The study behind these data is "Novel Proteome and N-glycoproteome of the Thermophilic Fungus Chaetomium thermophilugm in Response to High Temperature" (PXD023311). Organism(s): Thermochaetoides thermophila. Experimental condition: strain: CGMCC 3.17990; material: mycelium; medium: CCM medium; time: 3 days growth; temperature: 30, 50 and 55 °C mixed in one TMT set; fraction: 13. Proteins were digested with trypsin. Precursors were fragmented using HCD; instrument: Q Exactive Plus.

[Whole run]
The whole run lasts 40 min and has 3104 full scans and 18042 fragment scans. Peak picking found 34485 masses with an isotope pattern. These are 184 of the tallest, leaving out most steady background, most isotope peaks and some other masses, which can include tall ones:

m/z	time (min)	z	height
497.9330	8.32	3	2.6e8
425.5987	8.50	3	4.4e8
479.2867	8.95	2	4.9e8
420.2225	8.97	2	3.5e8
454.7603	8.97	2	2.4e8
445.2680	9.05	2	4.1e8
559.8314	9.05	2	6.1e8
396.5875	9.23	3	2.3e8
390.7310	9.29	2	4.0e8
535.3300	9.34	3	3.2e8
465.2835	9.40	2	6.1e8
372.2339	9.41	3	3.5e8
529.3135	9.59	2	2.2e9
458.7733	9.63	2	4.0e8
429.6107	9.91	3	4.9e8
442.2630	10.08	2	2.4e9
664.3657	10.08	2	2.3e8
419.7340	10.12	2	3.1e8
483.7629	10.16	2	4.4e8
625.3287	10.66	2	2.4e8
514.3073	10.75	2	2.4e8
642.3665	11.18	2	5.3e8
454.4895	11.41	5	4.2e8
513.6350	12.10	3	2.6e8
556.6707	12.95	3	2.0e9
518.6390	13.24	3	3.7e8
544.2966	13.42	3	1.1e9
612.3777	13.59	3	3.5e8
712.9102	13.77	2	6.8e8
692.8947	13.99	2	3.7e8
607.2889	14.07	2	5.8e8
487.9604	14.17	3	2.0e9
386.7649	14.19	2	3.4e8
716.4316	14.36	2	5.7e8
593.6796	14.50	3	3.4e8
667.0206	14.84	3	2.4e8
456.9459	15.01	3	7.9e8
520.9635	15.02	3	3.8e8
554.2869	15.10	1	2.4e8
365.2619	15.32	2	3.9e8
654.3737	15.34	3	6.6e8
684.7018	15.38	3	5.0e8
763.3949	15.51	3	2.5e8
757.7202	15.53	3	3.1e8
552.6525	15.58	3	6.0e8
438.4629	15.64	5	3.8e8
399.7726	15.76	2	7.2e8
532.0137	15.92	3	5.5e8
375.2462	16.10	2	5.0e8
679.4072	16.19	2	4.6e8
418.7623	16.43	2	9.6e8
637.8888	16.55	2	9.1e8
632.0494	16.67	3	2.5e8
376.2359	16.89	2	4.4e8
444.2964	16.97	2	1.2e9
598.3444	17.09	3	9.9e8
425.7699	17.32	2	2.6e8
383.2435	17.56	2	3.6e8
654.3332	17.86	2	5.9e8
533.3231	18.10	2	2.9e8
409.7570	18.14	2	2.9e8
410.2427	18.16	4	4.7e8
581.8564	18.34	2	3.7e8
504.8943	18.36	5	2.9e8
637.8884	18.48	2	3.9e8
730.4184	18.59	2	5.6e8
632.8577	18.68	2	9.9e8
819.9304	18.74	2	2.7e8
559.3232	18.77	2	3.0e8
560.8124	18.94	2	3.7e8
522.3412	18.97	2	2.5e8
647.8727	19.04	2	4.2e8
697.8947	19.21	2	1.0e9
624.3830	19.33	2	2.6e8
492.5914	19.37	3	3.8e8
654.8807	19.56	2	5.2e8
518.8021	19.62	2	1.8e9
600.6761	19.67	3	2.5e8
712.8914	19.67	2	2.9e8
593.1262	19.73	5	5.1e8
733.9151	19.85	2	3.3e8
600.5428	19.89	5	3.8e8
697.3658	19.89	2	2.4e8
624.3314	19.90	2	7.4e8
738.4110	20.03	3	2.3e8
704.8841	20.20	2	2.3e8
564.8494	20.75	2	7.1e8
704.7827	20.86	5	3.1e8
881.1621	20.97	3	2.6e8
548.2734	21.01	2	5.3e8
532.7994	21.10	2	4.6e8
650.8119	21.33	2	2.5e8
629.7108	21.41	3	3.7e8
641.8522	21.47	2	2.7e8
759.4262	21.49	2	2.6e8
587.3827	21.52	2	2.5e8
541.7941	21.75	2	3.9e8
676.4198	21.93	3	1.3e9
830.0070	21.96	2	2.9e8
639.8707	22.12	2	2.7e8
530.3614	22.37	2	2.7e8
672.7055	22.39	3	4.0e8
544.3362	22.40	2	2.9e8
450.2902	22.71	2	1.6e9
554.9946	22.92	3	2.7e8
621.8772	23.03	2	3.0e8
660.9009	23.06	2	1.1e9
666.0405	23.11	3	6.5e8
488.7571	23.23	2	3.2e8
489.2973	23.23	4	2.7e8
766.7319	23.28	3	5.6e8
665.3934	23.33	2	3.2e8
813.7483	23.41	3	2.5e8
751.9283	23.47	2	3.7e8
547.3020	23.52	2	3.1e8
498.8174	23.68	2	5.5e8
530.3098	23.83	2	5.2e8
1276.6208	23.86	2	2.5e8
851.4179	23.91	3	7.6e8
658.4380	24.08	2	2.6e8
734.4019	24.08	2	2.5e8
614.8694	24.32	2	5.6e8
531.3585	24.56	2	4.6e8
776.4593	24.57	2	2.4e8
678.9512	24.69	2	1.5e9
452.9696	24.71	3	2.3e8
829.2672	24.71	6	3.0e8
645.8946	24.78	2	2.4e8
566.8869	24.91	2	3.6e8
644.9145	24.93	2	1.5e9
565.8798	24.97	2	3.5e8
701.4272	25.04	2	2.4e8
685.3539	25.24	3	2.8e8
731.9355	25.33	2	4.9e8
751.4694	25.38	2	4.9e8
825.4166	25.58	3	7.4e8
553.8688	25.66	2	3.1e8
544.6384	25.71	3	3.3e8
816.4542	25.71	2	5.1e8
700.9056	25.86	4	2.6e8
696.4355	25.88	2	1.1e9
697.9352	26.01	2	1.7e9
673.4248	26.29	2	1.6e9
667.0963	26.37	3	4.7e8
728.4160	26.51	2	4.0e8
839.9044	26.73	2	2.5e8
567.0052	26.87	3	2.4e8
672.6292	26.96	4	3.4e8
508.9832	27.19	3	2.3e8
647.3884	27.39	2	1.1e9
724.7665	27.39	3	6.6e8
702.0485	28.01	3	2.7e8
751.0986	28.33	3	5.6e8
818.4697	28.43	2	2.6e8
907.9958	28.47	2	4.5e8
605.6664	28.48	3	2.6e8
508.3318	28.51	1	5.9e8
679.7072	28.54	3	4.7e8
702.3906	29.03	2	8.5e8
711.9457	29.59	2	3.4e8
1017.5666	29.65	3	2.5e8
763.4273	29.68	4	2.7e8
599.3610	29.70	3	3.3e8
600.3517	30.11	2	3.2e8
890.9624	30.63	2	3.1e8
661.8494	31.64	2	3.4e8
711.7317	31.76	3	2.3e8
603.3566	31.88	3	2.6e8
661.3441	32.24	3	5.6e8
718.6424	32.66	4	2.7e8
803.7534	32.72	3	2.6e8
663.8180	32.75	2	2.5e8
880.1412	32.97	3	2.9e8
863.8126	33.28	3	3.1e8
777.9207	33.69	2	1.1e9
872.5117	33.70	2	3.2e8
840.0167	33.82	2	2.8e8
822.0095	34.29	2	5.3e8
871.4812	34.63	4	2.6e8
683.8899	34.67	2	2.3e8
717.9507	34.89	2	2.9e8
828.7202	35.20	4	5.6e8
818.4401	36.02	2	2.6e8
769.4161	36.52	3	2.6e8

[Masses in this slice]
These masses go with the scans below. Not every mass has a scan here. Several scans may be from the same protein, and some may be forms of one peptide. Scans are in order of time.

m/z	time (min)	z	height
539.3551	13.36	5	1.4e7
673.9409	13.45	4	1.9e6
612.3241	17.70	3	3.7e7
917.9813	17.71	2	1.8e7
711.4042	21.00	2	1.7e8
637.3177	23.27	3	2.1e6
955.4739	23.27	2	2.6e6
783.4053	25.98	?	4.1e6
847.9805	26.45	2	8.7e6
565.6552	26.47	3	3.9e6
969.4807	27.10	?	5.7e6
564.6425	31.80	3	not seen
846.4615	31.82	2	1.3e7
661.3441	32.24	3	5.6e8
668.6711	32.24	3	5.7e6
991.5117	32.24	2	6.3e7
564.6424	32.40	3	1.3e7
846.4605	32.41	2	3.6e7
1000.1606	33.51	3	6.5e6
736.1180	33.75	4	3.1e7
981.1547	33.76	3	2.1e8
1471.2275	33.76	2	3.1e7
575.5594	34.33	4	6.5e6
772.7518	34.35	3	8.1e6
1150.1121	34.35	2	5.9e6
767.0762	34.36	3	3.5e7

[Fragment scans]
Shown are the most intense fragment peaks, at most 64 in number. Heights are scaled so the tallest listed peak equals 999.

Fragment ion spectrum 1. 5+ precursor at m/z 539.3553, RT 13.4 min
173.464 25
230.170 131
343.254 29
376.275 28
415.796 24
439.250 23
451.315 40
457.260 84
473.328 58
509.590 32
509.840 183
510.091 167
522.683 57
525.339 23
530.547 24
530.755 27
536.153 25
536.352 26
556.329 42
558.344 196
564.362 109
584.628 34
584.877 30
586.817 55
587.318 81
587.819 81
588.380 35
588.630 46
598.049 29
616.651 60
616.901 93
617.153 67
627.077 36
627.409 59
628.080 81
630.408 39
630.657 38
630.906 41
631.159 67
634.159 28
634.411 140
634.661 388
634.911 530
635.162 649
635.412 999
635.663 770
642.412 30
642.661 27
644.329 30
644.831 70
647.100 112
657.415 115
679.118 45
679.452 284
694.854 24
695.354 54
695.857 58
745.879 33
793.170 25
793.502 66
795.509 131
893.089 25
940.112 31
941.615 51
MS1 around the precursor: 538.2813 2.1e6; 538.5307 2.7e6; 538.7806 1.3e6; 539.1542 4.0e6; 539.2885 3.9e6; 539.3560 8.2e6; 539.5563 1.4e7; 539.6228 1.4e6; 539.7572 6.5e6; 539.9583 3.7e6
Candidates:
  (+229.16)-LTNVPPK(+229.16)K(+229.16)PEAPK(+229.16)K(+229.16) 0.90
Protein: Elongation factor 1-gamma-like protein (CTHT_0067860, G0SGX0, Chaetomium thermophilum)
Fragment ions: y10+++ = 679.45 | b3 = 558.34 | whole tag = 230.17 | b4 = 657.42 | y9+++ = 647.10 | y6++ = 564.36 | b8+++ = 522.68 | y4++ = 451.32 | b1 = 343.25 | b10+++ = 598.05 | y1 = 376.28 | y3++ = 415.80

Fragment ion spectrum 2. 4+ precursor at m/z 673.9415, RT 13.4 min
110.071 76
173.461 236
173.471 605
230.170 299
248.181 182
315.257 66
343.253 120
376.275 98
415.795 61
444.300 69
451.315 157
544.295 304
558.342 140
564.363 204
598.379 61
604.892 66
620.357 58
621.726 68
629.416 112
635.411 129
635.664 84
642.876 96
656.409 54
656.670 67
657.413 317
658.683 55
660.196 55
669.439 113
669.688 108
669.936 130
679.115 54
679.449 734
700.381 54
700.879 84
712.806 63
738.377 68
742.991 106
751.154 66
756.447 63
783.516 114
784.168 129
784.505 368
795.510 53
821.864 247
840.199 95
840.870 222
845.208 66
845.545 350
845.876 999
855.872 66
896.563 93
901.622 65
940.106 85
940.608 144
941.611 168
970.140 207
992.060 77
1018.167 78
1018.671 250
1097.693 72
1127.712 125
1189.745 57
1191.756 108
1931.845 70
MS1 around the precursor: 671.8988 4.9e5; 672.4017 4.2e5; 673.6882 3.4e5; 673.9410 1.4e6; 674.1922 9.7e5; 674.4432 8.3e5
The same neutral mass as scan 1, in a different charge state and at about the same time. Shared peaks include that scan's b1, b3, b4, y1, y3++, y4++, y6++ and y10+++.
Candidates:
  (+229.16)-LTNVPPK(+229.16)K(+229.16)PEAPK(+229.16)K(+229.16) 0.99
Protein: Elongation factor 1-gamma-like protein (CTHT_0067860, G0SGX0, Chaetomium thermophilum)
Fragment ions: y10+++ = 679.45 | b4 = 657.41 | whole tag = 230.17 | y10++ = 1018.67 | y9++ = 970.14 | y6++ = 564.36 | internal K(+229.16)K(+229.16)PE = 941.61 | y4++ = 451.32 | b3 = 558.34 | precursor-NH3++++ isotope = 669.94 | y13+++ = 784.17 | y6 = 1127.71 | b1 = 343.25 | b8++ = 783.52 | precursor-H2O++++ = 669.44 | a4 = 629.42 | b7-NH3 = 1191.76 | precursor-NH3++++ = 669.69 | y7++ = 742.99 | y1 = 376.28 | b10++ = 896.56 | b2 = 444.30 | b11+++ = 621.73 | a1 = 315.26 | b7++ = 604.89 | y4 = 901.62 | y3++ = 415.80

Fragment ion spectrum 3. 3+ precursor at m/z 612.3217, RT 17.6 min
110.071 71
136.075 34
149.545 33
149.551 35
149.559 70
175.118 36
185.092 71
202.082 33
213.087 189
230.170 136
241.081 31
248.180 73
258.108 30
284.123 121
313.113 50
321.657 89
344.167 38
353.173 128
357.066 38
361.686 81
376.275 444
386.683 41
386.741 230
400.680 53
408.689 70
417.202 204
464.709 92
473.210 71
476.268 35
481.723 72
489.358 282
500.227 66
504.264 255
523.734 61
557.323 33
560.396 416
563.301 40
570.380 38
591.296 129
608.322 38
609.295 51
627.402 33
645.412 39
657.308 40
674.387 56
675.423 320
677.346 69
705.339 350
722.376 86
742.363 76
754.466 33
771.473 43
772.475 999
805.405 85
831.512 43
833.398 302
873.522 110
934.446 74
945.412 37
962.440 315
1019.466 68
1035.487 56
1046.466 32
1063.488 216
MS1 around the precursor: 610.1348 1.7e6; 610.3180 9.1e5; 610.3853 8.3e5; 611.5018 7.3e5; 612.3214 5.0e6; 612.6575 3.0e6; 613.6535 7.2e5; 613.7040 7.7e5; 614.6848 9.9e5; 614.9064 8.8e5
Candidates: none found

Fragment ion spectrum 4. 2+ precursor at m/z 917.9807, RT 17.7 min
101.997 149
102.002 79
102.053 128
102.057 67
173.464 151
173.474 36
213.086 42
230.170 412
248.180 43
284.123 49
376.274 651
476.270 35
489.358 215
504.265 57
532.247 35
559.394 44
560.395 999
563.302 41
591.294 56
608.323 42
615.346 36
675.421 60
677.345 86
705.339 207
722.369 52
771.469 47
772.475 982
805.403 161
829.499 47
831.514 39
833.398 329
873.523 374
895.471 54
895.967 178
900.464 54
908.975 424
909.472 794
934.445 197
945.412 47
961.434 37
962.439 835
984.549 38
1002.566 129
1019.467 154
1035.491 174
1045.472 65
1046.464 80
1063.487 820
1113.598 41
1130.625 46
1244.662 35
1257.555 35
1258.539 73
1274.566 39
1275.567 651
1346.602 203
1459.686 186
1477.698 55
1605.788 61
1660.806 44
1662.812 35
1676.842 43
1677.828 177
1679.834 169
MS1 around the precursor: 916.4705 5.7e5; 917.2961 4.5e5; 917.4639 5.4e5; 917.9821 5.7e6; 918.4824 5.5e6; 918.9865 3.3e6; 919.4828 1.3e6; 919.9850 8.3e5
Candidates:
  (+229.16)-Q(-17.03)YSNQETPDALK(+229.16) 0.65
Protein: Elongation factor 1-gamma-like protein (CTHT_0067860, G0SGX0, Chaetomium thermophilum), if the peptide is right
Fragment ions: y3 = 560.40 | y5 = 772.48 | b6 = 962.44 | b7 = 1063.49 | precursor-NH3++ = 909.47 | b9 = 1275.57 | y1 = 376.27 | precursor-H2O++ = 908.98 | whole tag = 230.17 | y6 = 873.52 | b5 = 833.40 | y2 = 489.36 | b4 = 705.34 | b10 = 1346.60 | a6 = 934.45 | b11 = 1459.69 | a7 = 1035.49 | a5 = 805.40 | y7 = 1002.57 | a4 = 677.35 | b7-NH3 = 1046.46 | b9-NH3 = 1258.54 | b7-H2O = 1045.47 | y4 = 675.42 | b2 = 504.27 | b3 = 591.29 | internal PDA = 284.12 | b6-NH3 = 945.41 | y8 = 1130.63 | internal PD = 213.09 | y8-NH3 = 1113.60 | a3 = 563.30 | y7-H2O = 984.55 | a2 = 476.27 | y9 = 1244.66 | b9-H2O = 1257.56

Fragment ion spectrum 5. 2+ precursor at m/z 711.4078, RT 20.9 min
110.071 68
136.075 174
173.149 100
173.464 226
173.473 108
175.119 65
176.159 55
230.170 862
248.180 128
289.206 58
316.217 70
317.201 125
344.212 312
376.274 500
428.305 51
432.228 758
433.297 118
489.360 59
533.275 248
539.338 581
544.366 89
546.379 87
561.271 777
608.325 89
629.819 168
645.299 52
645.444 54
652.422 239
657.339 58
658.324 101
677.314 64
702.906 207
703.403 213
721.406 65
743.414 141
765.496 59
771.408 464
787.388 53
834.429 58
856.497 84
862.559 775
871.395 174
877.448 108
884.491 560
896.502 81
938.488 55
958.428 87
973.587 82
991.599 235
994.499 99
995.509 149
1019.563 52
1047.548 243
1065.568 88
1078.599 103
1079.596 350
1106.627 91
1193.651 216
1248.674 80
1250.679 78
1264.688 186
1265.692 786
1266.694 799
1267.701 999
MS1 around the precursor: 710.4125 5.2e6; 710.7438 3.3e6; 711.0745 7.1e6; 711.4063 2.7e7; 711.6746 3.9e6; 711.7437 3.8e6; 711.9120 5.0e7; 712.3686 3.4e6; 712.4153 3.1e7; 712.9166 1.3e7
Candidates:
  (+229.16)-NPSEEFLK(+229.16) 0.35
Protein: Elongation factor 1-gamma-like protein (CTHT_0067860, G0SGX0, Chaetomium thermophilum), if the peptide is right
Fragment ions: whole tag = 230.17 | y1 = 376.27 | b1 = 344.21 | y7 = 1078.60 | a1 = 316.22 | y2 = 489.36 | b4 = 657.34
Probable co-eluting peptide: (+229.16)-SDEPLIYK(+229.16)/2 at m/z 711.91, with b2 = 432.23 | y2 = 539.34 | b3 = 561.27 | y3 = 652.42 | b4 = 658.32 | b5 = 771.41 | y5 = 862.56 | b6 = 884.49 | y6 = 991.60 | b7 = 1047.55 | y7 = 1106.63

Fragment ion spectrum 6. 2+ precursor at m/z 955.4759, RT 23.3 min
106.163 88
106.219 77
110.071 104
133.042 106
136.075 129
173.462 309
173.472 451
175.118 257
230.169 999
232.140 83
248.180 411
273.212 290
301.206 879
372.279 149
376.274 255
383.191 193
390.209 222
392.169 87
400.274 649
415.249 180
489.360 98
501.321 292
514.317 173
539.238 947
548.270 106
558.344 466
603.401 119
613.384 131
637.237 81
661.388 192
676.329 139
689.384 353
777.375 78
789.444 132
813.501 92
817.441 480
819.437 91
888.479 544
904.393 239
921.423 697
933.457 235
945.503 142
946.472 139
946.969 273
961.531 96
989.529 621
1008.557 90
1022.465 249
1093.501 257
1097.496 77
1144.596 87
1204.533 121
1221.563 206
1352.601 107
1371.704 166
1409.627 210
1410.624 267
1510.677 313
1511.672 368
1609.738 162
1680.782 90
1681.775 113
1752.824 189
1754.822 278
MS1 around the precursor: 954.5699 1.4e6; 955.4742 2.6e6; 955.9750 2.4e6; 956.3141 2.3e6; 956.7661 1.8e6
Candidates:
  (+229.16)-AVTGMQATPGLDFC(+57.02)GR 0.99
Protein: Enoyl reductase (ER) domain-containing protein (CTHT_0031730, G0S4U7, Chaetomium thermophilum)
Fragment ions: whole tag = 230.17 | y4 = 539.24 | b1 = 301.21 | y8 = 921.42 | b2 = 400.27 | b8 = 989.53 | b7 = 888.48 | b6 = 817.44 | b4 = 558.34 | y14 isotope = 1511.67 | b5 = 689.38 | y14 = 1510.68 | b3 = 501.32 | a1 = 273.21 | precursor-NH3++ = 946.97 | y13 isotope = 1410.62 | y1 = 175.12 | y10 = 1093.50 | y9 = 1022.47 | y8-NH3 = 904.39 | y13 = 1409.63 | y11 = 1221.56 | internal PGLD = 383.19 | a5 = 661.39 | b12 = 1371.70 | y15 = 1609.74 | a2 = 372.28 | precursor-H2O++ = 946.47 | a6 = 789.44 | y11-NH3 = 1204.53 | y12 = 1352.60 | C(cam) immonium = 133.04 | a8 = 961.53 | y3 = 392.17 | y2 = 232.14 | y5-NH3 = 637.24

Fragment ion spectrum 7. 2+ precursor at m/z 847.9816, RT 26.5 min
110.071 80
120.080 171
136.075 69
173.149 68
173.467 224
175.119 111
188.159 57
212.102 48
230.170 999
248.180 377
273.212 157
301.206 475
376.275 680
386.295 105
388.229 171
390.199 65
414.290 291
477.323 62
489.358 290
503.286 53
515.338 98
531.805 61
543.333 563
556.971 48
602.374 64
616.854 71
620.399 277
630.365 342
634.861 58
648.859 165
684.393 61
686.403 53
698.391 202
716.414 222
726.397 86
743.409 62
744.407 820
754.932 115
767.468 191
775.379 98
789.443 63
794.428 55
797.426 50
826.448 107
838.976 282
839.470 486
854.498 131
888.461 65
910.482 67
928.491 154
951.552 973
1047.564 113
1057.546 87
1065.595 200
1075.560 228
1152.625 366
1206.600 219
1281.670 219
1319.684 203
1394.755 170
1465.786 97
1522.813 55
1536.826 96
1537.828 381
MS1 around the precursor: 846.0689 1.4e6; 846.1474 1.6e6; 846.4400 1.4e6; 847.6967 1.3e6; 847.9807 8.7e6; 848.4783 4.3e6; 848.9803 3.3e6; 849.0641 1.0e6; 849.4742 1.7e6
Candidates:
  (+229.16)-ALESNPSFMLK(+229.16) 0.99
Protein: Importin N-terminal domain-containing protein (CTHT_0048410, G0SB02, Chaetomium thermophilum)
Fragment ions: whole tag = 230.17 | y6 = 951.55 | b5 = 744.41 | y1 = 376.28 | b3 = 543.33 | precursor-NH3++ = 839.47 | b1 = 301.21 | y8 = 1152.63 | b4 = 630.37 | b2 = 414.29 | y2 = 489.36 | precursor-H2O++ = 838.98 | y3 = 620.40 | b8 = 1075.56 | a5 = 716.41 | b9 = 1206.60 | y9 = 1281.67 | b10 = 1319.68 | y7 = 1065.60 | y4 = 767.47 | F immonium = 120.08 | y10 = 1394.76 | a1 = 273.21 | b7 = 928.49 | y5 = 854.50 | a8 = 1047.56 | a2 = 386.30 | a3 = 515.34 | b8-H2O = 1057.55 | b5-H2O = 726.40 | b7-H2O = 910.48 | a4 = 602.37 | internal NP = 212.10

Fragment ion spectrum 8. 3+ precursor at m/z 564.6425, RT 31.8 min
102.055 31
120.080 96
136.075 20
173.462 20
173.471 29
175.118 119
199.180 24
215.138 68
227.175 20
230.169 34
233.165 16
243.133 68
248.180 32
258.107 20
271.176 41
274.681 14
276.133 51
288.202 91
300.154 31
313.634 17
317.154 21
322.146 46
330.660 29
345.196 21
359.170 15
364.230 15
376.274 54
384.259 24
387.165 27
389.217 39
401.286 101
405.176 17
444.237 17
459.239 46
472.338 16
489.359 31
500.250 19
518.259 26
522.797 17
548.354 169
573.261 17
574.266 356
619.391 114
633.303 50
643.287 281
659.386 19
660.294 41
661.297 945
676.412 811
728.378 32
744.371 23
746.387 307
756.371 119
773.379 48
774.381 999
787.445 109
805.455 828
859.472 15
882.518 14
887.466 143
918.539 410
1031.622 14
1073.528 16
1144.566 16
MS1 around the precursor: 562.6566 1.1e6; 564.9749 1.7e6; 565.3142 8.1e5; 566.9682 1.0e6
Candidates:
  (+229.16)-N(+0.98)NDSIIEGAFLIR 0.95
Protein: Elongation factor 1-gamma-like protein (CTHT_0067860, G0SGX0, Chaetomium thermophilum)
Fragment ions: b5 = 774.38 | b4 = 661.30 | y7 = 805.46 | y6 = 676.41 | y8 = 918.54 | b3 = 574.27 | a5 = 746.39 | b4-H2O = 643.29 | y4 = 548.35 | b6 = 887.47 | y1 = 175.12 | b5-H2O = 756.37 | y5 = 619.39 | y7-H2O = 787.45 | y3 = 401.29 | F immonium = 120.08 | y2 = 288.20 | internal IE = 243.13 | internal IE-CO = 215.14 | internal GAF = 276.13 | a4 = 633.30 | b2 = 459.24 | y2-NH3 = 271.18 | internal GAFL = 389.22 | whole tag = 230.17 | E immonium = 102.06 | internal IEG = 300.15 | internal II-CO = 199.18 | y3-NH3 = 384.26 | b1 = 345.20 | internal EGA = 258.11 | internal II = 227.18 | y6-NH3 = 659.39 | internal EGAF = 405.18 | b9 = 1144.57 | b8 = 1073.53 | a6 = 859.47 | y9 = 1031.62 | y4++ = 274.68

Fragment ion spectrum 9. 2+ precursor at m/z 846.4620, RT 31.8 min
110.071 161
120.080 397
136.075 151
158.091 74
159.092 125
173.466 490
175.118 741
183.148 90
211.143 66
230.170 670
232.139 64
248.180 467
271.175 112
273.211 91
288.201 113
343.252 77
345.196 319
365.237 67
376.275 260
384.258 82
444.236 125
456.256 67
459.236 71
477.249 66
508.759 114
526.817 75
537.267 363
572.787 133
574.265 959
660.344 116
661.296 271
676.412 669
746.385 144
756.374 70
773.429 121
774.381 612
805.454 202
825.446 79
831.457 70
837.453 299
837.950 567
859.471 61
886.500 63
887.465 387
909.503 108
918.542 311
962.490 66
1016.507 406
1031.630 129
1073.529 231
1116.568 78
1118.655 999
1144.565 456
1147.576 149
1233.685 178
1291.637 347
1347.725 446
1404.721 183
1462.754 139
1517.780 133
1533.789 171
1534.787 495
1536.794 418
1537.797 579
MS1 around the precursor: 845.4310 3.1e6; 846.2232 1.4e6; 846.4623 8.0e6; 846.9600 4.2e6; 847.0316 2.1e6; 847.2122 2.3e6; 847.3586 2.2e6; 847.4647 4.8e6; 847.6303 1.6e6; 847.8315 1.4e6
The same neutral mass as scan 8, at another charge and at about the same time. Shared peaks include that scan's b8, b9, y1, y2, y6, y7, y8 and y9.
Candidates:
  (+229.16)-N(+0.98)NDSIIEGAFLIR 0.99
Protein: Elongation factor 1-gamma-like protein (CTHT_0067860, G0SGX0, Chaetomium thermophilum)
Fragment ions: y10 = 1118.66 | b3 = 574.27 | y1 = 175.12 | whole tag = 230.17 | y6 = 676.41 | b5 = 774.38 | precursor-NH3++ = 837.95 | b9 = 1144.57 | y12 = 1347.73 | b7 = 1016.51 | F immonium = 120.08 | b6 = 887.47 | b10 = 1291.64 | b1 = 345.20 | y8 = 918.54 | precursor-H2O++ = 837.45 | b4 = 661.30 | b8 = 1073.53 | y7 = 805.45 | b11 = 1404.72 | y11 = 1233.69 | a5 = 746.39 | y9 = 1031.63 | y2 = 288.20 | y2-NH3 = 271.18 | y3-NH3 = 384.26 | a9 = 1116.57 | y1-NH3 = 158.09 | b2 = 459.24 | b5-H2O = 756.37 | a6 = 859.47

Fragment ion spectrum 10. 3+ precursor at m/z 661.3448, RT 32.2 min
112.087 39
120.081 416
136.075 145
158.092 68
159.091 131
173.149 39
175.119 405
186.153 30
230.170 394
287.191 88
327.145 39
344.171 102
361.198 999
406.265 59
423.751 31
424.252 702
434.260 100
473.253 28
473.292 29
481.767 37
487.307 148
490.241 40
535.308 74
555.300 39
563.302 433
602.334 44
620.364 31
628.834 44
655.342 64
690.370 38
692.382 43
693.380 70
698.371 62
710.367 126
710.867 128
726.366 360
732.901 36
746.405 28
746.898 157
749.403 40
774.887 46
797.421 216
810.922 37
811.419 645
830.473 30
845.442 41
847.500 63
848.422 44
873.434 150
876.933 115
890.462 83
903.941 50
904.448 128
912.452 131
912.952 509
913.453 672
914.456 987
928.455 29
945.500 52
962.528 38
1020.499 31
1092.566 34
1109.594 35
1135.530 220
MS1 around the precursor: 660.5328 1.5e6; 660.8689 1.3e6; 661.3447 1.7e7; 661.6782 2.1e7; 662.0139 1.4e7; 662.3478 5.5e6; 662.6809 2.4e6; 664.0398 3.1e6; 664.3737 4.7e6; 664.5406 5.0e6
Candidates:
  (+229.16)-GFEYFFDK(+229.16)EWR 0.99
Protein: Elongation factor 1-gamma-like protein (CTHT_0067860, G0SGX0, Chaetomium thermophilum)
Fragment ions: y2 = 361.20 | y4++ = 424.25 | b9++ = 811.42 | b3 = 563.30 | F immonium = 120.08 | y1 = 175.12 | whole tag = 230.17 | b4 = 726.37 | b7 = 1135.53 | b8++ = 746.90 | b5 = 873.43 | internal K(+229.16)E = 487.31 | Y immonium = 136.08 | W immonium = 159.09 | y8++ isotope = 710.87 | y8++ = 710.37 | y2-NH3 = 344.17 | b2 = 434.26 | b1 = 287.19 | a3 = 535.31 | y1-NH3 = 158.09 | precursor-H2O+++ = 655.34 | y4 = 847.50 | a4 = 698.37 | a2 = 406.27 | y5-NH3 = 945.50 | y9++ = 774.89 | y7++ = 628.83 | internal DK(+229.16)E = 602.33 | y10++ = 848.42 | a5 = 845.44 | y3 = 490.24 | internal FDK(+229.16)E = 749.40 | y6++ = 555.30 | R-NH3 immonium = 112.09 | y5 = 962.53 | y5++ = 481.77 | y6 = 1109.59 | y6-NH3 = 1092.57 | b6 = 1020.50 | internal FDK(+229.16) = 620.36 | y4-NH3 = 830.47 | internal DK(+229.16) = 473.29 | y5-NH3++ = 473.25

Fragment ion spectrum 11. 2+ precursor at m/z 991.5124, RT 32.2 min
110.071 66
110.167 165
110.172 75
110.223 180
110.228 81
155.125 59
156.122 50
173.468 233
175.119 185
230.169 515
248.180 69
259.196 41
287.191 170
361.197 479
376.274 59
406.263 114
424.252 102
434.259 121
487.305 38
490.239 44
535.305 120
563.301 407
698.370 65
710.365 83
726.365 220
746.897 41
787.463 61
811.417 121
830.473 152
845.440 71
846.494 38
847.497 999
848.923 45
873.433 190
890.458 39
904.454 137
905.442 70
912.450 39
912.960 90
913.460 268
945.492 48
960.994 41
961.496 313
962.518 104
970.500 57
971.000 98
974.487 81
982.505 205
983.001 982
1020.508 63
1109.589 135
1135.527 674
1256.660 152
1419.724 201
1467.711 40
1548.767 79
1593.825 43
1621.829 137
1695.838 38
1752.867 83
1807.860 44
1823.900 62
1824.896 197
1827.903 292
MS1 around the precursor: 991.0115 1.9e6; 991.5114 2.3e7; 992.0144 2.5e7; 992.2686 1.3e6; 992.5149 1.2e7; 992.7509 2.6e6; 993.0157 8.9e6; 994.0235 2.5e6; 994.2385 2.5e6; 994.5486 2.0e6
The same neutral mass as scan 10, in a different charge state and at about the same time. Shared peaks include scan 10's b9++, y1, y2, y3, y4, y5, y6 and y8++.
Candidates:
  (+229.16)-GFEYFFDK(+229.16)EWR 0.99
Protein: Elongation factor 1-gamma-like protein (CTHT_0067860, G0SGX0, Chaetomium thermophilum)
Fragment ions: y4 = 847.50 | precursor-NH3++ = 983.00 | b7 = 1135.53 | whole tag = 230.17 | y2 = 361.20 | b3 = 563.30 | b4 = 726.37 | precursor-H2O++ = 982.51 | y8 = 1419.72 | b5 = 873.43 | y1 = 175.12 | b1 = 287.19 | y4-NH3 = 830.47 | y7 = 1256.66 | b9 = 1621.83 | b10++ = 904.45 | y6 = 1109.59 | b2 = 434.26 | b9++ = 811.42 | a3 = 535.31 | a2 = 406.26 | y5 = 962.52 | y8++ = 710.37 | y9 = 1548.77 | a5 = 845.44 | a4 = 698.37 | b6 = 1020.51 | y5-NH3 = 945.49 | y3 = 490.24 | a9 = 1593.83 | a1 = 259.20 | b8++ = 746.90 | internal K(+229.16)E = 487.31 | y10 = 1695.84

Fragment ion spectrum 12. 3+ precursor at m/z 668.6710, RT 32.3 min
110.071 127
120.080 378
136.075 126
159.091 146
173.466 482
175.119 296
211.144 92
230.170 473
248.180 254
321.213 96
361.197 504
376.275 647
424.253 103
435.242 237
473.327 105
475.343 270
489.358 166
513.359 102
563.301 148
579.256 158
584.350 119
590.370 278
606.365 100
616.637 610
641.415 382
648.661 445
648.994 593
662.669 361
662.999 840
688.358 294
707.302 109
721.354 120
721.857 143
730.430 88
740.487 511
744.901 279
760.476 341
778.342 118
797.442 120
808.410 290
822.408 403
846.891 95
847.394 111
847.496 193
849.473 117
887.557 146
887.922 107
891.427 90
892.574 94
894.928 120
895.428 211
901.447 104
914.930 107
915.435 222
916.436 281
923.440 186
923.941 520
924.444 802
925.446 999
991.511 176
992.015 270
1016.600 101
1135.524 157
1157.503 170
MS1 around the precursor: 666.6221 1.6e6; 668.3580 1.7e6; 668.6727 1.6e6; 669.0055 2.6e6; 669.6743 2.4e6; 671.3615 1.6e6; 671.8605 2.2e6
Candidates: none found

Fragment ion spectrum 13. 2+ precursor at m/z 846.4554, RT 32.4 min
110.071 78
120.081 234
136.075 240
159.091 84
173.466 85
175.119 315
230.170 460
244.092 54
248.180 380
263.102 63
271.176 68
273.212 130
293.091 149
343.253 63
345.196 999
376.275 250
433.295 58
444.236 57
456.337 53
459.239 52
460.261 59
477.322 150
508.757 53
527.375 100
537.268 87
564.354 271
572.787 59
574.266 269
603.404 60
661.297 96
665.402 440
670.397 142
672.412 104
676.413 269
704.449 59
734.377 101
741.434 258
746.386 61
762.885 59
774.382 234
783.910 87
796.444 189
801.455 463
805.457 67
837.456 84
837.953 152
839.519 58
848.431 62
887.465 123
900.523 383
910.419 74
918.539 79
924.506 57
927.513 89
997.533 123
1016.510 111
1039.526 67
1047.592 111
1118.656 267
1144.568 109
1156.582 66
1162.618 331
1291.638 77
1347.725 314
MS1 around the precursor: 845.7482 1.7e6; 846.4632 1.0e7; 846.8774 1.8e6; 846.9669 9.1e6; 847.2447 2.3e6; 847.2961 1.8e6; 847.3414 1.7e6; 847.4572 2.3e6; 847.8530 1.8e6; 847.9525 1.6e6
Same neutral mass as scan 8, in a different charge state. The peaks in common include that scan's b4, b5, b6, b9, y1, y6, y7 and y8.
Candidates:
  (+229.16)-N(+0.98)NDSIIEGAFLIR 0.90
Protein: Elongation factor 1-gamma-like protein (CTHT_0067860, G0SGX0, Chaetomium thermophilum)
Fragment ions: b1 = 345.20 | whole tag = 230.17 | y8-H2O = 900.52 | y1 = 175.12 | y12 = 1347.73 | y6 = 676.41 | b3 = 574.27 | y10 = 1118.66 | b5 = 774.38 | F immonium = 120.08 | precursor-NH3++ = 837.95 | b6 = 887.47 | b7 = 1016.51 | b9 = 1144.57 | b4 = 661.30 | precursor-H2O++ = 837.46 | y8 = 918.54 | b10 = 1291.64 | y2-NH3 = 271.18 | y7 = 805.46 | a5 = 746.39 | b2 = 459.24

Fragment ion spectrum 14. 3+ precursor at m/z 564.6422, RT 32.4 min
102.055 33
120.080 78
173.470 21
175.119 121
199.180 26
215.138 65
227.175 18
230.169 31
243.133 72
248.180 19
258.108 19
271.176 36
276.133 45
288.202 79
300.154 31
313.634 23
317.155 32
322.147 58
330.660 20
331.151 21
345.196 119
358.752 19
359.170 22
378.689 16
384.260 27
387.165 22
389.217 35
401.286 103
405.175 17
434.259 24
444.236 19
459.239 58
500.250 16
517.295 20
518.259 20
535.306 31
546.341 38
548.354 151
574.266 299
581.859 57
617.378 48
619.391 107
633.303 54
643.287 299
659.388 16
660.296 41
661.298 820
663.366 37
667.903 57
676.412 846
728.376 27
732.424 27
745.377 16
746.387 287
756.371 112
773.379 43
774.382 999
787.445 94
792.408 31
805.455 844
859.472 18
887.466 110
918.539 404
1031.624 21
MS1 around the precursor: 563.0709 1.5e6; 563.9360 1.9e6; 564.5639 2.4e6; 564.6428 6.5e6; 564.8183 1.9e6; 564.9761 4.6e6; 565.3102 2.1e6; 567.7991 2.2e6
The same precursor as scan 8. Recurring here: that scan's y2, y3, y4, y5, y6, y7, y8 and y9.
Candidates:
  (+229.16)-N(+0.98)NDSIIEGAFLIR 0.95
Protein: Elongation factor 1-gamma-like protein (CTHT_0067860, G0SGX0, Chaetomium thermophilum)
Fragment ions: b5 = 774.38 | y6 = 676.41 | y7 = 805.46 | b4 = 661.30 | y8 = 918.54 | b3 = 574.27 | b4-H2O = 643.29 | a5 = 746.39 | y4 = 548.35 | y1 = 175.12 | b1 = 345.20 | b5-H2O = 756.37 | b6 = 887.47 | y5 = 619.39 | y3 = 401.29 | y7-H2O = 787.45 | y2 = 288.20 | F immonium = 120.08 | internal IE = 243.13 | internal IE-CO = 215.14 | b2 = 459.24 | a4 = 633.30 | internal GAF = 276.13 | y2-NH3 = 271.18 | internal GAFL = 389.22 | E immonium = 102.06 | whole tag = 230.17 | internal IEG = 300.15 | y3-NH3 = 384.26 | internal II-CO = 199.18 | y9 = 1031.62 | internal EGA = 258.11 | internal II = 227.18 | a6 = 859.47 | internal EGAF = 405.18 | y6-NH3 = 659.39

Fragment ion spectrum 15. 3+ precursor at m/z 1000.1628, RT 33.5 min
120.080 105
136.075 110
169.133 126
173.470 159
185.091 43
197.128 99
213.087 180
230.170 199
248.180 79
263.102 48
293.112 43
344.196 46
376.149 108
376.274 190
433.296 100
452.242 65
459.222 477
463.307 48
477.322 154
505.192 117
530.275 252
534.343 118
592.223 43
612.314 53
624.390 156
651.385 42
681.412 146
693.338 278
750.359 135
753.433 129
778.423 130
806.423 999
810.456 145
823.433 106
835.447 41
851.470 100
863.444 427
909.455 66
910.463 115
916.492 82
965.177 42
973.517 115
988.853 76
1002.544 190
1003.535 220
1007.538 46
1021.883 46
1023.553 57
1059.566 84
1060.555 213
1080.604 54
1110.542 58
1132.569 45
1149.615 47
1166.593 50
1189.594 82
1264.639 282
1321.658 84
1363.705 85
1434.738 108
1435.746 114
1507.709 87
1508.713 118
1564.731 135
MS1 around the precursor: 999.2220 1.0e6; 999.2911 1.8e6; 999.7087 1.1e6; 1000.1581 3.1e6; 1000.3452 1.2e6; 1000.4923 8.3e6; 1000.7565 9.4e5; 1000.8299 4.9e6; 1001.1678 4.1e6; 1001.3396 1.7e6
Candidates:
  (+229.16)-GQDYLPVFDVAPDYESYE(+57.02)FTK(+229.16) 0.30
  (+229.16)-GQDYLPVFDVAPD(+57.02)YESYEFTK(+229.16) 0.20
  (+229.16)-GQDYLPVFDVAPDYE(+57.02)SYEFTK(+229.16) 0.20
Same sequence; the site is what is uncertain.
Protein: Elongation factor 1-gamma-like protein (CTHT_0067860, G0SGX0, Chaetomium thermophilum), if the peptide is right
Fragment ions (top candidate): b5 = 806.42 | internal PVFD = 459.22 | b9 = 1264.64 | b4 = 693.34 | b3 = 530.28 | y6 = 1060.56 | whole tag = 230.17 | b7 = 1002.54 | y1 = 376.27 | internal PD = 213.09 | y3 = 624.39 | y2 = 477.32 | y4 = 810.46 | y10 = 1564.73 | a5 = 778.42 | internal PV-CO = 169.13 | internal PDYE = 505.19 | y5 = 973.52 | b11 isotope = 1435.75 | Y immonium = 136.08 | b11 = 1434.74 | internal PDY = 376.15 | F immonium = 120.08 | internal PV = 197.13 | b10 = 1363.71 | y7 = 1189.59 | internal FD = 263.10 | b8 = 1149.62 | internal PVF = 344.20 | internal PDYES = 592.22 | internal PD-CO = 185.09 | internal YE = 293.11

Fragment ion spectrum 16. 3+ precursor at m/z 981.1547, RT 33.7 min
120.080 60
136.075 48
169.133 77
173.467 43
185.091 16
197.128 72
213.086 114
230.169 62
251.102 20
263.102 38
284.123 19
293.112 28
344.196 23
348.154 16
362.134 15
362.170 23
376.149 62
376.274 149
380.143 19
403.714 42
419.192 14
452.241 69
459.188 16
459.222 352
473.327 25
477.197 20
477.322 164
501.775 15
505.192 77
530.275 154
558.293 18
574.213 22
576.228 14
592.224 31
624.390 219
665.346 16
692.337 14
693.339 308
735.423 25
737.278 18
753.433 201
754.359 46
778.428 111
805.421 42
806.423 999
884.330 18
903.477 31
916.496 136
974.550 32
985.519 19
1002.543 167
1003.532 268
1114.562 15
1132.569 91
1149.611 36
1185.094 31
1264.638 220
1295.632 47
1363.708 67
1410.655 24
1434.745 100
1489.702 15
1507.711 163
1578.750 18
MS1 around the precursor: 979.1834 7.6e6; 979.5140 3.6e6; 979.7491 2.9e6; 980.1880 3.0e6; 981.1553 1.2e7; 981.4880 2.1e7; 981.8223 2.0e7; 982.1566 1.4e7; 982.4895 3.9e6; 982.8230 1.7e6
Candidates:
  (+229.16)-GQDYLPVFDVAPDYESYEFTK(+229.16) 0.99
Protein: Elongation factor 1-gamma-like protein (CTHT_0067860, G0SGX0, Chaetomium thermophilum)
Fragment ions: b5 = 806.42 | internal PVFD = 459.22 | b4 = 693.34 | y6 = 1003.53 | b9 = 1264.64 | y3 = 624.39 | y4 = 753.43 | b7 = 1002.54 | y2 = 477.32 | y10 = 1507.71 | b3 = 530.28 | y1 = 376.27 | y5 = 916.50 | internal PD = 213.09 | a5 = 778.43 | b11 = 1434.75 | y7 = 1132.57 | internal PDYE = 505.19 | internal PV-CO = 169.13 | internal PV = 197.13 | b10 = 1363.71 | internal PDY = 376.15 | whole tag = 230.17 | F immonium = 120.08 | Y immonium = 136.08 | y8 = 1295.63 | y10++ = 754.36 | internal FD = 263.10 | b8 = 1149.61 | a7 = 974.55 | internal PDYES = 592.22 | b6 = 903.48 | internal YE = 293.11 | y4-H2O = 735.42 | y9 = 1410.66 | internal VFD = 362.17 | internal PVF = 344.20 | internal SY = 251.10 | internal APD = 284.12 | internal YES = 380.14 | b7-NH3 = 985.52 | y11 = 1578.75 | internal PVFDV = 558.29 | internal PD-CO = 185.09 | a4 = 665.35 | y7-H2O = 1114.56 | internal YES-H2O = 362.13 | y10-H2O = 1489.70

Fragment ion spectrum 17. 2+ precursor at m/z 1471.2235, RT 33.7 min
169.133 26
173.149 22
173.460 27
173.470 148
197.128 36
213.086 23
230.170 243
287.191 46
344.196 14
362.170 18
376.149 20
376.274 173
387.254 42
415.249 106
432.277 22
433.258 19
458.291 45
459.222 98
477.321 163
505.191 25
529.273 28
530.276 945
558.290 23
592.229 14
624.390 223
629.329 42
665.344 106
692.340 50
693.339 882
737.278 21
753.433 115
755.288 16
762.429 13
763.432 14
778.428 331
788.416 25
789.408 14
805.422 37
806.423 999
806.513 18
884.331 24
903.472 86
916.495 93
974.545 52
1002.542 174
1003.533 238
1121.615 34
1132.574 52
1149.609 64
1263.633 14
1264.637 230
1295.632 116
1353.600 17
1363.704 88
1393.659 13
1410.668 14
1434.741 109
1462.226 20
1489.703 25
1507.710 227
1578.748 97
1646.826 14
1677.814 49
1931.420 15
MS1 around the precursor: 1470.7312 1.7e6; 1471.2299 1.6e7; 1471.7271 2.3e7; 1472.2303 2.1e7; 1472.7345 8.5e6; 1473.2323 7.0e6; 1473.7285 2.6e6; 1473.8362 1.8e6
The same neutral mass as scan 16, in a different charge state and at about the same time. Recurring here: scan 16's y4, y5, y6, y7, y8, y9, y10 and y11.
Candidates:
  (+229.16)-GQDYLPVFDVAPDYESYEFTK(+229.16) 0.99
Protein: Elongation factor 1-gamma-like protein (CTHT_0067860, G0SGX0, Chaetomium thermophilum)
Fragment ions: b5 = 806.42 | b3 = 530.28 | b4 = 693.34 | a5 = 778.43 | whole tag = 230.17 | y6 = 1003.53 | b9 = 1264.64 | y10 = 1507.71 | y3 = 624.39 | b7 = 1002.54 | y1 = 376.27 | y2 = 477.32 | y8 = 1295.63 | y4 = 753.43 | b11 = 1434.74 | a4 = 665.34 | b2 = 415.25 | internal PVFD = 459.22 | y11 = 1578.75 | y5 = 916.50 | b10 = 1363.70 | b6 = 903.47 | b8 = 1149.61 | y7 = 1132.57 | a7 = 974.55 | y12 = 1677.81 | b1 = 287.19 | internal PVFDVA = 629.33 | a2 = 387.25 | internal PV = 197.13 | a8 = 1121.62 | internal PV-CO = 169.13 | internal PDYE = 505.19 | y10-H2O = 1489.70 | b5-H2O = 788.42 | internal PVFDV = 558.29 | internal PD = 213.09 | internal PDY = 376.15 | precursor-H2O++ = 1462.23 | internal VFD = 362.17 | internal PDYESY = 755.29 | internal PVF = 344.20 | b13 = 1646.83 | y9 = 1410.67

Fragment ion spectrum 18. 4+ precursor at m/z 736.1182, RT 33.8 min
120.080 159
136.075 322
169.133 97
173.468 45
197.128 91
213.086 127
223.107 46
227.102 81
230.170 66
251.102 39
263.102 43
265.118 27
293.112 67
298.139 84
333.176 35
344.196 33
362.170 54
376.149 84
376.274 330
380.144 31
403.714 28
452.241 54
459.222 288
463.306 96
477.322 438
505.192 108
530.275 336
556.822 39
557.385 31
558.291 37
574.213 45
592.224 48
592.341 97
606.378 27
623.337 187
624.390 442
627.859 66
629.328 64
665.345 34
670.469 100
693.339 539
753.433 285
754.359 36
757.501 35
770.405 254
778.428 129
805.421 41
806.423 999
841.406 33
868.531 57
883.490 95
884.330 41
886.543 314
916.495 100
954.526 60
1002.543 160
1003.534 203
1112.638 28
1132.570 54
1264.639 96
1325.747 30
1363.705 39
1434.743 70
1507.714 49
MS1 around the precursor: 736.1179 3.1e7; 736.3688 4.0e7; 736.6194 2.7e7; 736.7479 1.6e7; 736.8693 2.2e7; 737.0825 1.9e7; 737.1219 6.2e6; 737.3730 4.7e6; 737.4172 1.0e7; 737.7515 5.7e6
Same neutral mass as scan 16, at another charge and at about the same time. Shared peaks include scan 16's y2, y3, y4, y5, y6, y7, y10 and y10++.
Candidates:
  (+229.16)-GQDYLPVFDVAPDYESYEFTK(+229.16) 0.99
Protein: Elongation factor 1-gamma-like protein (CTHT_0067860, G0SGX0, Chaetomium thermophilum)
Fragment ions: b5 = 806.42 | b4 = 693.34 | y3 = 624.39 | y2 = 477.32 | b3 = 530.28 | y1 = 376.27 | Y immonium = 136.08 | internal PVFD = 459.22 | y4 = 753.43 | y6 = 1003.53 | b7 = 1002.54 | F immonium = 120.08 | a5 = 778.43 | internal PD = 213.09 | internal PDYE = 505.19 | y5 = 916.50 | internal PV-CO = 169.13 | b9 = 1264.64 | internal PV = 197.13 | internal PDY = 376.15 | b11 = 1434.74 | internal YE = 293.11 | whole tag = 230.17 | internal PVFDVA = 629.33 | internal VFD = 362.17 | y7 = 1132.57 | y10 = 1507.71 | internal PDYES = 592.22 | internal SY-CO = 223.11 | internal FD = 263.10 | b10 = 1363.71 | internal SY = 251.10 | internal PVFDV = 558.29 | y10++ = 754.36 | a4 = 665.35 | internal PVF = 344.20 | internal YES = 380.14 | internal YE-CO = 265.12 | y3-H2O = 606.38

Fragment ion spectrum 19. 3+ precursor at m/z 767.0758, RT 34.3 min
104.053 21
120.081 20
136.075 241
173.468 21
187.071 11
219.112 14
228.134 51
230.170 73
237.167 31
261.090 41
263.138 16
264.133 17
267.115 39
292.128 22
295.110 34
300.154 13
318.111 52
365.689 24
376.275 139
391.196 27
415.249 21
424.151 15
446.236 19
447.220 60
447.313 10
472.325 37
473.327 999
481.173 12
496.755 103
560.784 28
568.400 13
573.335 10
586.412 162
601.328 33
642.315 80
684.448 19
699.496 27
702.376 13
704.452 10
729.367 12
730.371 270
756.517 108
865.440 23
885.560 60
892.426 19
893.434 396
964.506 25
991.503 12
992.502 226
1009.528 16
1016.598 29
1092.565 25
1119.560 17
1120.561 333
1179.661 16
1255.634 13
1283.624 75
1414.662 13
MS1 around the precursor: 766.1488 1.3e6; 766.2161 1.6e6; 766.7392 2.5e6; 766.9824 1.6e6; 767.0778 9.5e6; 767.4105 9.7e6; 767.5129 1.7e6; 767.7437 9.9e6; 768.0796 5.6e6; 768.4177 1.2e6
Candidates:
  (+229.16)-ANWEYVQYMEGLLPK(+229.16) 0.99
Protein: Dl-glycerol-3-phosphatase-like protein (CTHT_0059930, G0SEW4, Chaetomium thermophilum)
Fragment ions: y2 = 473.33 | b5 = 893.43 | b7 = 1120.56 | b4 = 730.37 | Y immonium = 136.08 | b6 = 992.50 | y3 = 586.41 | y1 = 376.28 | y5 = 756.52 | b8 = 1283.62 | whole tag = 230.17 | y6 = 885.56 | internal MEG = 318.11 | internal VQ = 228.13 | internal ME = 261.09 | internal YM-CO = 267.12 | internal YM = 295.11 | b3 = 601.33 | y2++ = 237.17 | y7 = 1016.60 | internal YVQ = 391.20 | y4 = 699.50 | a6 = 964.51 | a7 = 1092.57 | a5 = 865.44 | internal QY = 292.13 | b2 = 415.25 | M immonium = 104.05 | internal QY-CO = 264.13 | y8 = 1179.66 | internal YV = 263.14 | internal YME = 424.15 | y3-H2O = 568.40 | internal EGL = 300.15 | a4 = 702.38 | a8 = 1255.63 | b9 = 1414.66 | y14-NH3++ = 991.50 | internal YMEG = 481.17 | internal EG = 187.07 | a3 = 573.34

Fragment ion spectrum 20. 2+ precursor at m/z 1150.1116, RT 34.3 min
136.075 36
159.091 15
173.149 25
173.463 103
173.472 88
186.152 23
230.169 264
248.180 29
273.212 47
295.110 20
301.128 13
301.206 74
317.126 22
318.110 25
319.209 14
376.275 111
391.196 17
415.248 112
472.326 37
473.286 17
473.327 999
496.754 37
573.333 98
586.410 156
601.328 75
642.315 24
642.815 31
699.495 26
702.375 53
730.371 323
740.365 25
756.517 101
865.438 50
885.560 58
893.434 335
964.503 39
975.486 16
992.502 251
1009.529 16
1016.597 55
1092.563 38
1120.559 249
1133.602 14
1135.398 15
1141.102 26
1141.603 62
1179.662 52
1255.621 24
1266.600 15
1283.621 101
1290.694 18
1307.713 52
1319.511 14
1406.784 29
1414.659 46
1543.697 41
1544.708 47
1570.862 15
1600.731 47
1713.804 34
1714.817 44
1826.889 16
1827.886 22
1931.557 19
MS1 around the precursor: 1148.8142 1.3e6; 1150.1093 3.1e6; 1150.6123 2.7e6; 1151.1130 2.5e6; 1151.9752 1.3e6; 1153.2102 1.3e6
Same neutral mass as scan 19, in a different charge state and at about the same time. Shared peaks include that scan's y1, y2, y3, y4, y5, y6, y7 and y8.
Candidates:
  (+229.16)-ANWEYVQYMEGLLPK(+229.16) 0.99
Protein: Dl-glycerol-3-phosphatase-like protein (CTHT_0059930, G0SEW4, Chaetomium thermophilum)
Fragment ions: y2 = 473.33 | b5 = 893.43 | b4 = 730.37 | whole tag = 230.17 | b6 = 992.50 | b7 = 1120.56 | y3 = 586.41 | b2 = 415.25 | y1 = 376.28 | b8 = 1283.62 | y5 = 756.52 | a3 = 573.33 | b3 = 601.33 | b1 = 301.21 | precursor-NH3++ = 1141.60 | y6 = 885.56 | y7 = 1016.60 | a4 = 702.38 | y9 = 1307.71 | y8 = 1179.66 | a5 = 865.44 | a1 = 273.21 | b10 isotope = 1544.71 | b11 = 1600.73 | b9 = 1414.66 | b12 isotope = 1714.82 | b10 = 1543.70 | a6 = 964.50 | a7 = 1092.56 | Y immonium = 136.08 | b12 = 1713.80 | y10 = 1406.78 | precursor-H2O++ = 1141.10 | y4 = 699.50 | internal MEG = 318.11 | a8 = 1255.62 | b13 isotope = 1827.89 | internal YM = 295.11 | y9-NH3 = 1290.69 | internal YVQ = 391.20 | b13 = 1826.89 | b8-NH3 = 1266.60 | W immonium = 159.09 | internal NW = 301.13

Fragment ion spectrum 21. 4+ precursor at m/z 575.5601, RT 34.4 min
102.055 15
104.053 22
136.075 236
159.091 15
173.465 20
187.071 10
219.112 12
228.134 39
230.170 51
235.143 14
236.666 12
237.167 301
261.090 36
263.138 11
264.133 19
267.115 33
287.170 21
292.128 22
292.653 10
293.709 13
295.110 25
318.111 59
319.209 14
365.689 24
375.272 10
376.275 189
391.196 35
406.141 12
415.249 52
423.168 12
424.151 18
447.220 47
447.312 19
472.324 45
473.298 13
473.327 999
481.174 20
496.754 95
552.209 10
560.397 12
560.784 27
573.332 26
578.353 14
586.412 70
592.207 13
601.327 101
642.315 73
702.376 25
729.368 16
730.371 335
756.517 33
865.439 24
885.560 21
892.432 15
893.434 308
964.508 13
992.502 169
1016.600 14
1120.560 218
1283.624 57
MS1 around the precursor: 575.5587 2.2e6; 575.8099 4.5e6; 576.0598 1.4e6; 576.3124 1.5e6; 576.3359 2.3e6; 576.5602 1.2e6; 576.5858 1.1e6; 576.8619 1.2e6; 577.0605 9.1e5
Same neutral mass as scan 20, at another charge and at about the same time. Shared peaks include scan 20's b7, b8, y1, y2, y3, y5, y6 and y7.
Candidates:
  (+229.16)-ANWEYVQYMEGLLPK(+229.16) 0.99
Protein: Dl-glycerol-3-phosphatase-like protein (CTHT_0059930, G0SEW4, Chaetomium thermophilum)
Fragment ions: y2 = 473.33 | b4 = 730.37 | b5 = 893.43 | y2++ = 237.17 | Y immonium = 136.08 | b7 = 1120.56 | y1 = 376.28 | b6 = 992.50 | b3 = 601.33 | y3 = 586.41 | internal MEG = 318.11 | b8 = 1283.62 | b2 = 415.25 | whole tag = 230.17 | internal VQ = 228.13 | internal ME = 261.09 | internal YVQ = 391.20 | y5 = 756.52 | internal YM-CO = 267.12 | a3 = 573.33 | a4 = 702.38 | internal YM = 295.11 | a5 = 865.44 | internal QY = 292.13 | M immonium = 104.05 | y6 = 885.56 | internal YMEG = 481.17 | internal QY-CO = 264.13 | internal YME = 424.15 | W immonium = 159.09 | E immonium = 102.06 | internal YV-CO = 235.14 | y7 = 1016.60 | a6 = 964.51 | y3++ = 293.71 | internal YME-H2O = 406.14 | internal QYM = 423.17 | internal YV = 263.14 | internal QYME = 552.21 | internal EG = 187.07

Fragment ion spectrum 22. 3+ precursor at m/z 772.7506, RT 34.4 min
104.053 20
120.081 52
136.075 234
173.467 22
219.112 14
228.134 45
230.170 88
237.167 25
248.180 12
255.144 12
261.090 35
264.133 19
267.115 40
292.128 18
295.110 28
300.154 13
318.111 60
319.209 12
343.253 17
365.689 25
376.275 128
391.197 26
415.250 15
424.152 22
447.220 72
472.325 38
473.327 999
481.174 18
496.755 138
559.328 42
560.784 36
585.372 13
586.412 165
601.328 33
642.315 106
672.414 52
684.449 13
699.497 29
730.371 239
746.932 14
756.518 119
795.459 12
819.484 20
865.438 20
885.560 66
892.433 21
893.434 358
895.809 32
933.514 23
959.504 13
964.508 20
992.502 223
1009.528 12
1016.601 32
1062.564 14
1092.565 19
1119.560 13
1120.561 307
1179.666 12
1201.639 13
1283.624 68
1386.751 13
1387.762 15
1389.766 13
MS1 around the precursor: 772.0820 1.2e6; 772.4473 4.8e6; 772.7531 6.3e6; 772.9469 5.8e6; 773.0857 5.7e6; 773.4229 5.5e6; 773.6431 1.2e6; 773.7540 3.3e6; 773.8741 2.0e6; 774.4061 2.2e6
Candidates:
  (+229.16)-ANWEYVQYM(+15.99)EGLLPK(+229.16) selected as M+1 0.90
Protein: Dl-glycerol-3-phosphatase-like protein (CTHT_0059930, G0SEW4, Chaetomium thermophilum)
Fragment ions: y2 = 473.33 | b5 = 893.43 | b7 = 1120.56 | b4 = 730.37 | Y immonium = 136.08 | b6 = 992.50 | y3 = 586.41 | y1 = 376.28 | y5 = 756.52 | whole tag = 230.17 | b8 = 1283.62 | y6 = 885.56 | internal VQ = 228.13 | b3 = 601.33 | y4 = 699.50 | internal YVQ = 391.20 | y2++ = 237.17 | M immonium = 104.05 | a6 = 964.51 | a5 = 865.44 | a7 = 1092.57 | internal QY-CO = 264.13 | internal QY = 292.13 | b2 = 415.25 | internal EGL = 300.15

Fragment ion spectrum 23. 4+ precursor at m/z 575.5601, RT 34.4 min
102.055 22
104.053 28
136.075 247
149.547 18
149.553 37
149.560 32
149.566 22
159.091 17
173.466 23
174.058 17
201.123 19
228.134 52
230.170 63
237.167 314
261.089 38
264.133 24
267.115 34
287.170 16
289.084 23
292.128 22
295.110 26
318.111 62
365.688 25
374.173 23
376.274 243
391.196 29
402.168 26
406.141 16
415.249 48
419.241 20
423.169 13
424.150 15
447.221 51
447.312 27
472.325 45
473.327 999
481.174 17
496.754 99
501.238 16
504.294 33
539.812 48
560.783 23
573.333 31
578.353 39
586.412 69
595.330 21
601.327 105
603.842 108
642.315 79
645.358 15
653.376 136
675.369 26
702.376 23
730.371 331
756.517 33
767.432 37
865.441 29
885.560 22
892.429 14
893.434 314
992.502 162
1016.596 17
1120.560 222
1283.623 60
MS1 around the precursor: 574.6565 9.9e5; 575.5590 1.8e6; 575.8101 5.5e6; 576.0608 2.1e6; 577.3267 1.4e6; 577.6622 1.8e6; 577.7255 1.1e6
Same precursor as scan 21 and at about the same time. The peaks in common include that scan's b8, y1, y2, y2++, y3, y5, y6 and y7.
Candidates:
  (+229.16)-ANWEYVQYMEGLLPK(+229.16) 0.99
Protein: Dl-glycerol-3-phosphatase-like protein (CTHT_0059930, G0SEW4, Chaetomium thermophilum)
Fragment ions: y2 = 473.33 | b4 = 730.37 | y2++ = 237.17 | b5 = 893.43 | Y immonium = 136.08 | y1 = 376.27 | b7 = 1120.56 | b6 = 992.50 | b3 = 601.33 | y3 = 586.41 | whole tag = 230.17 | internal MEG = 318.11 | b8 = 1283.62 | internal VQ = 228.13 | b2 = 415.25 | internal ME = 261.09 | internal YM-CO = 267.12 | y5 = 756.52 | a3 = 573.33 | internal YVQ = 391.20 | a5 = 865.44 | M immonium = 104.05 | internal YM = 295.11 | internal QY-CO = 264.13 | a4 = 702.38 | E immonium = 102.06 | y6 = 885.56 | internal QY = 292.13 | W immonium = 159.09 | y7 = 1016.60 | internal YMEG = 481.17 | internal YME-H2O = 406.14 | y9-H2O++ = 645.36 | internal YME = 424.15 | internal QYM = 423.17

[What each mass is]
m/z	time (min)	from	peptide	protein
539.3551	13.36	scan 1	(+229.16)-LTNVPPK(+229.16)K(+229.16)PEAPK(+229.16)K(+229.16)	Elongation factor 1-gamma-like protein (G0SGX0)
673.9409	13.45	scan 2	(+229.16)-LTNVPPK(+229.16)K(+229.16)PEAPK(+229.16)K(+229.16)	Elongation factor 1-gamma-like protein (G0SGX0)
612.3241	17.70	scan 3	unassigned	-
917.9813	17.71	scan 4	(+229.16)-Q(-17.03)YSNQETPDALK(+229.16) (uncertain)	Elongation factor 1-gamma-like protein (G0SGX0), if the peptide is right
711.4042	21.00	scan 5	(+229.16)-NPSEEFLK(+229.16) (only a guess)	Elongation factor 1-gamma-like protein (G0SGX0), if the peptide is right
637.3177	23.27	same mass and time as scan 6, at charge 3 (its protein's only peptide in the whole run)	(+229.16)-AVTGMQATPGLDFC(+57.02)GR	Enoyl reductase (ER) domain-containing protein (G0S4U7) (rests on one peptide)
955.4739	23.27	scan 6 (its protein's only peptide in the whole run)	(+229.16)-AVTGMQATPGLDFC(+57.02)GR	Enoyl reductase (ER) domain-containing protein (G0S4U7) (rests on one peptide)
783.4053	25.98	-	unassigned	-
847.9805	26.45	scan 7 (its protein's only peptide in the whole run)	(+229.16)-ALESNPSFMLK(+229.16)	Importin N-terminal domain-containing protein (G0SB02) (rests on one peptide)
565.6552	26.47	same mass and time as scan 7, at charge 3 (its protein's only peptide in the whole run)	(+229.16)-ALESNPSFMLK(+229.16)	Importin N-terminal domain-containing protein (G0SB02) (rests on one peptide)
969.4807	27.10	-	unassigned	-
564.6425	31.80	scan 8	(+229.16)-N(+0.98)NDSIIEGAFLIR	Elongation factor 1-gamma-like protein (G0SGX0)
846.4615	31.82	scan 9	(+229.16)-N(+0.98)NDSIIEGAFLIR	Elongation factor 1-gamma-like protein (G0SGX0)
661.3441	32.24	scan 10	(+229.16)-GFEYFFDK(+229.16)EWR	Elongation factor 1-gamma-like protein (G0SGX0)
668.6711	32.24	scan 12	unassigned	-
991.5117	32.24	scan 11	(+229.16)-GFEYFFDK(+229.16)EWR	Elongation factor 1-gamma-like protein (G0SGX0)
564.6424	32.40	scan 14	(+229.16)-N(+0.98)NDSIIEGAFLIR	Elongation factor 1-gamma-like protein (G0SGX0)
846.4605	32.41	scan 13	(+229.16)-N(+0.98)NDSIIEGAFLIR	Elongation factor 1-gamma-like protein (G0SGX0)
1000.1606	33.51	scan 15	(+229.16)-GQDYLPVFDVAPDYESYE(+57.02)FTK(+229.16) (only a guess)	Elongation factor 1-gamma-like protein (G0SGX0), if the peptide is right
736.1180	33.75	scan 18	(+229.16)-GQDYLPVFDVAPDYESYEFTK(+229.16)	Elongation factor 1-gamma-like protein (G0SGX0)
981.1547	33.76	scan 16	(+229.16)-GQDYLPVFDVAPDYESYEFTK(+229.16)	Elongation factor 1-gamma-like protein (G0SGX0)
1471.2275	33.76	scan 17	(+229.16)-GQDYLPVFDVAPDYESYEFTK(+229.16)	Elongation factor 1-gamma-like protein (G0SGX0)
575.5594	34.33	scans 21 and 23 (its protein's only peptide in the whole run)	(+229.16)-ANWEYVQYMEGLLPK(+229.16)	Dl-glycerol-3-phosphatase-like protein (G0SEW4) (rests on one peptide)
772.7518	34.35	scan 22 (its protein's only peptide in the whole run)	(+229.16)-ANWEYVQYM(+15.99)EGLLPK(+229.16) selected as M+1	Dl-glycerol-3-phosphatase-like protein (G0SEW4) (rests on one peptide)
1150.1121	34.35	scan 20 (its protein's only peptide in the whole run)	(+229.16)-ANWEYVQYMEGLLPK(+229.16)	Dl-glycerol-3-phosphatase-like protein (G0SEW4) (rests on one peptide)
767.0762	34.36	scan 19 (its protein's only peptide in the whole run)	(+229.16)-ANWEYVQYMEGLLPK(+229.16)	Dl-glycerol-3-phosphatase-like protein (G0SEW4) (rests on one peptide)

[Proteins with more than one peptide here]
- Scans 1, 2, 8, 9, 10, 11, 13, 14, 16, 17 and 18: 4 peptides of Elongation factor 1-gamma-like protein (CTHT_0067860, G0SGX0, Chaetomium thermophilum). These scans cover residues 169-179, 213-226 and 342-375 of its 413 residues. Scans 4, 5 and 15 may belong here too.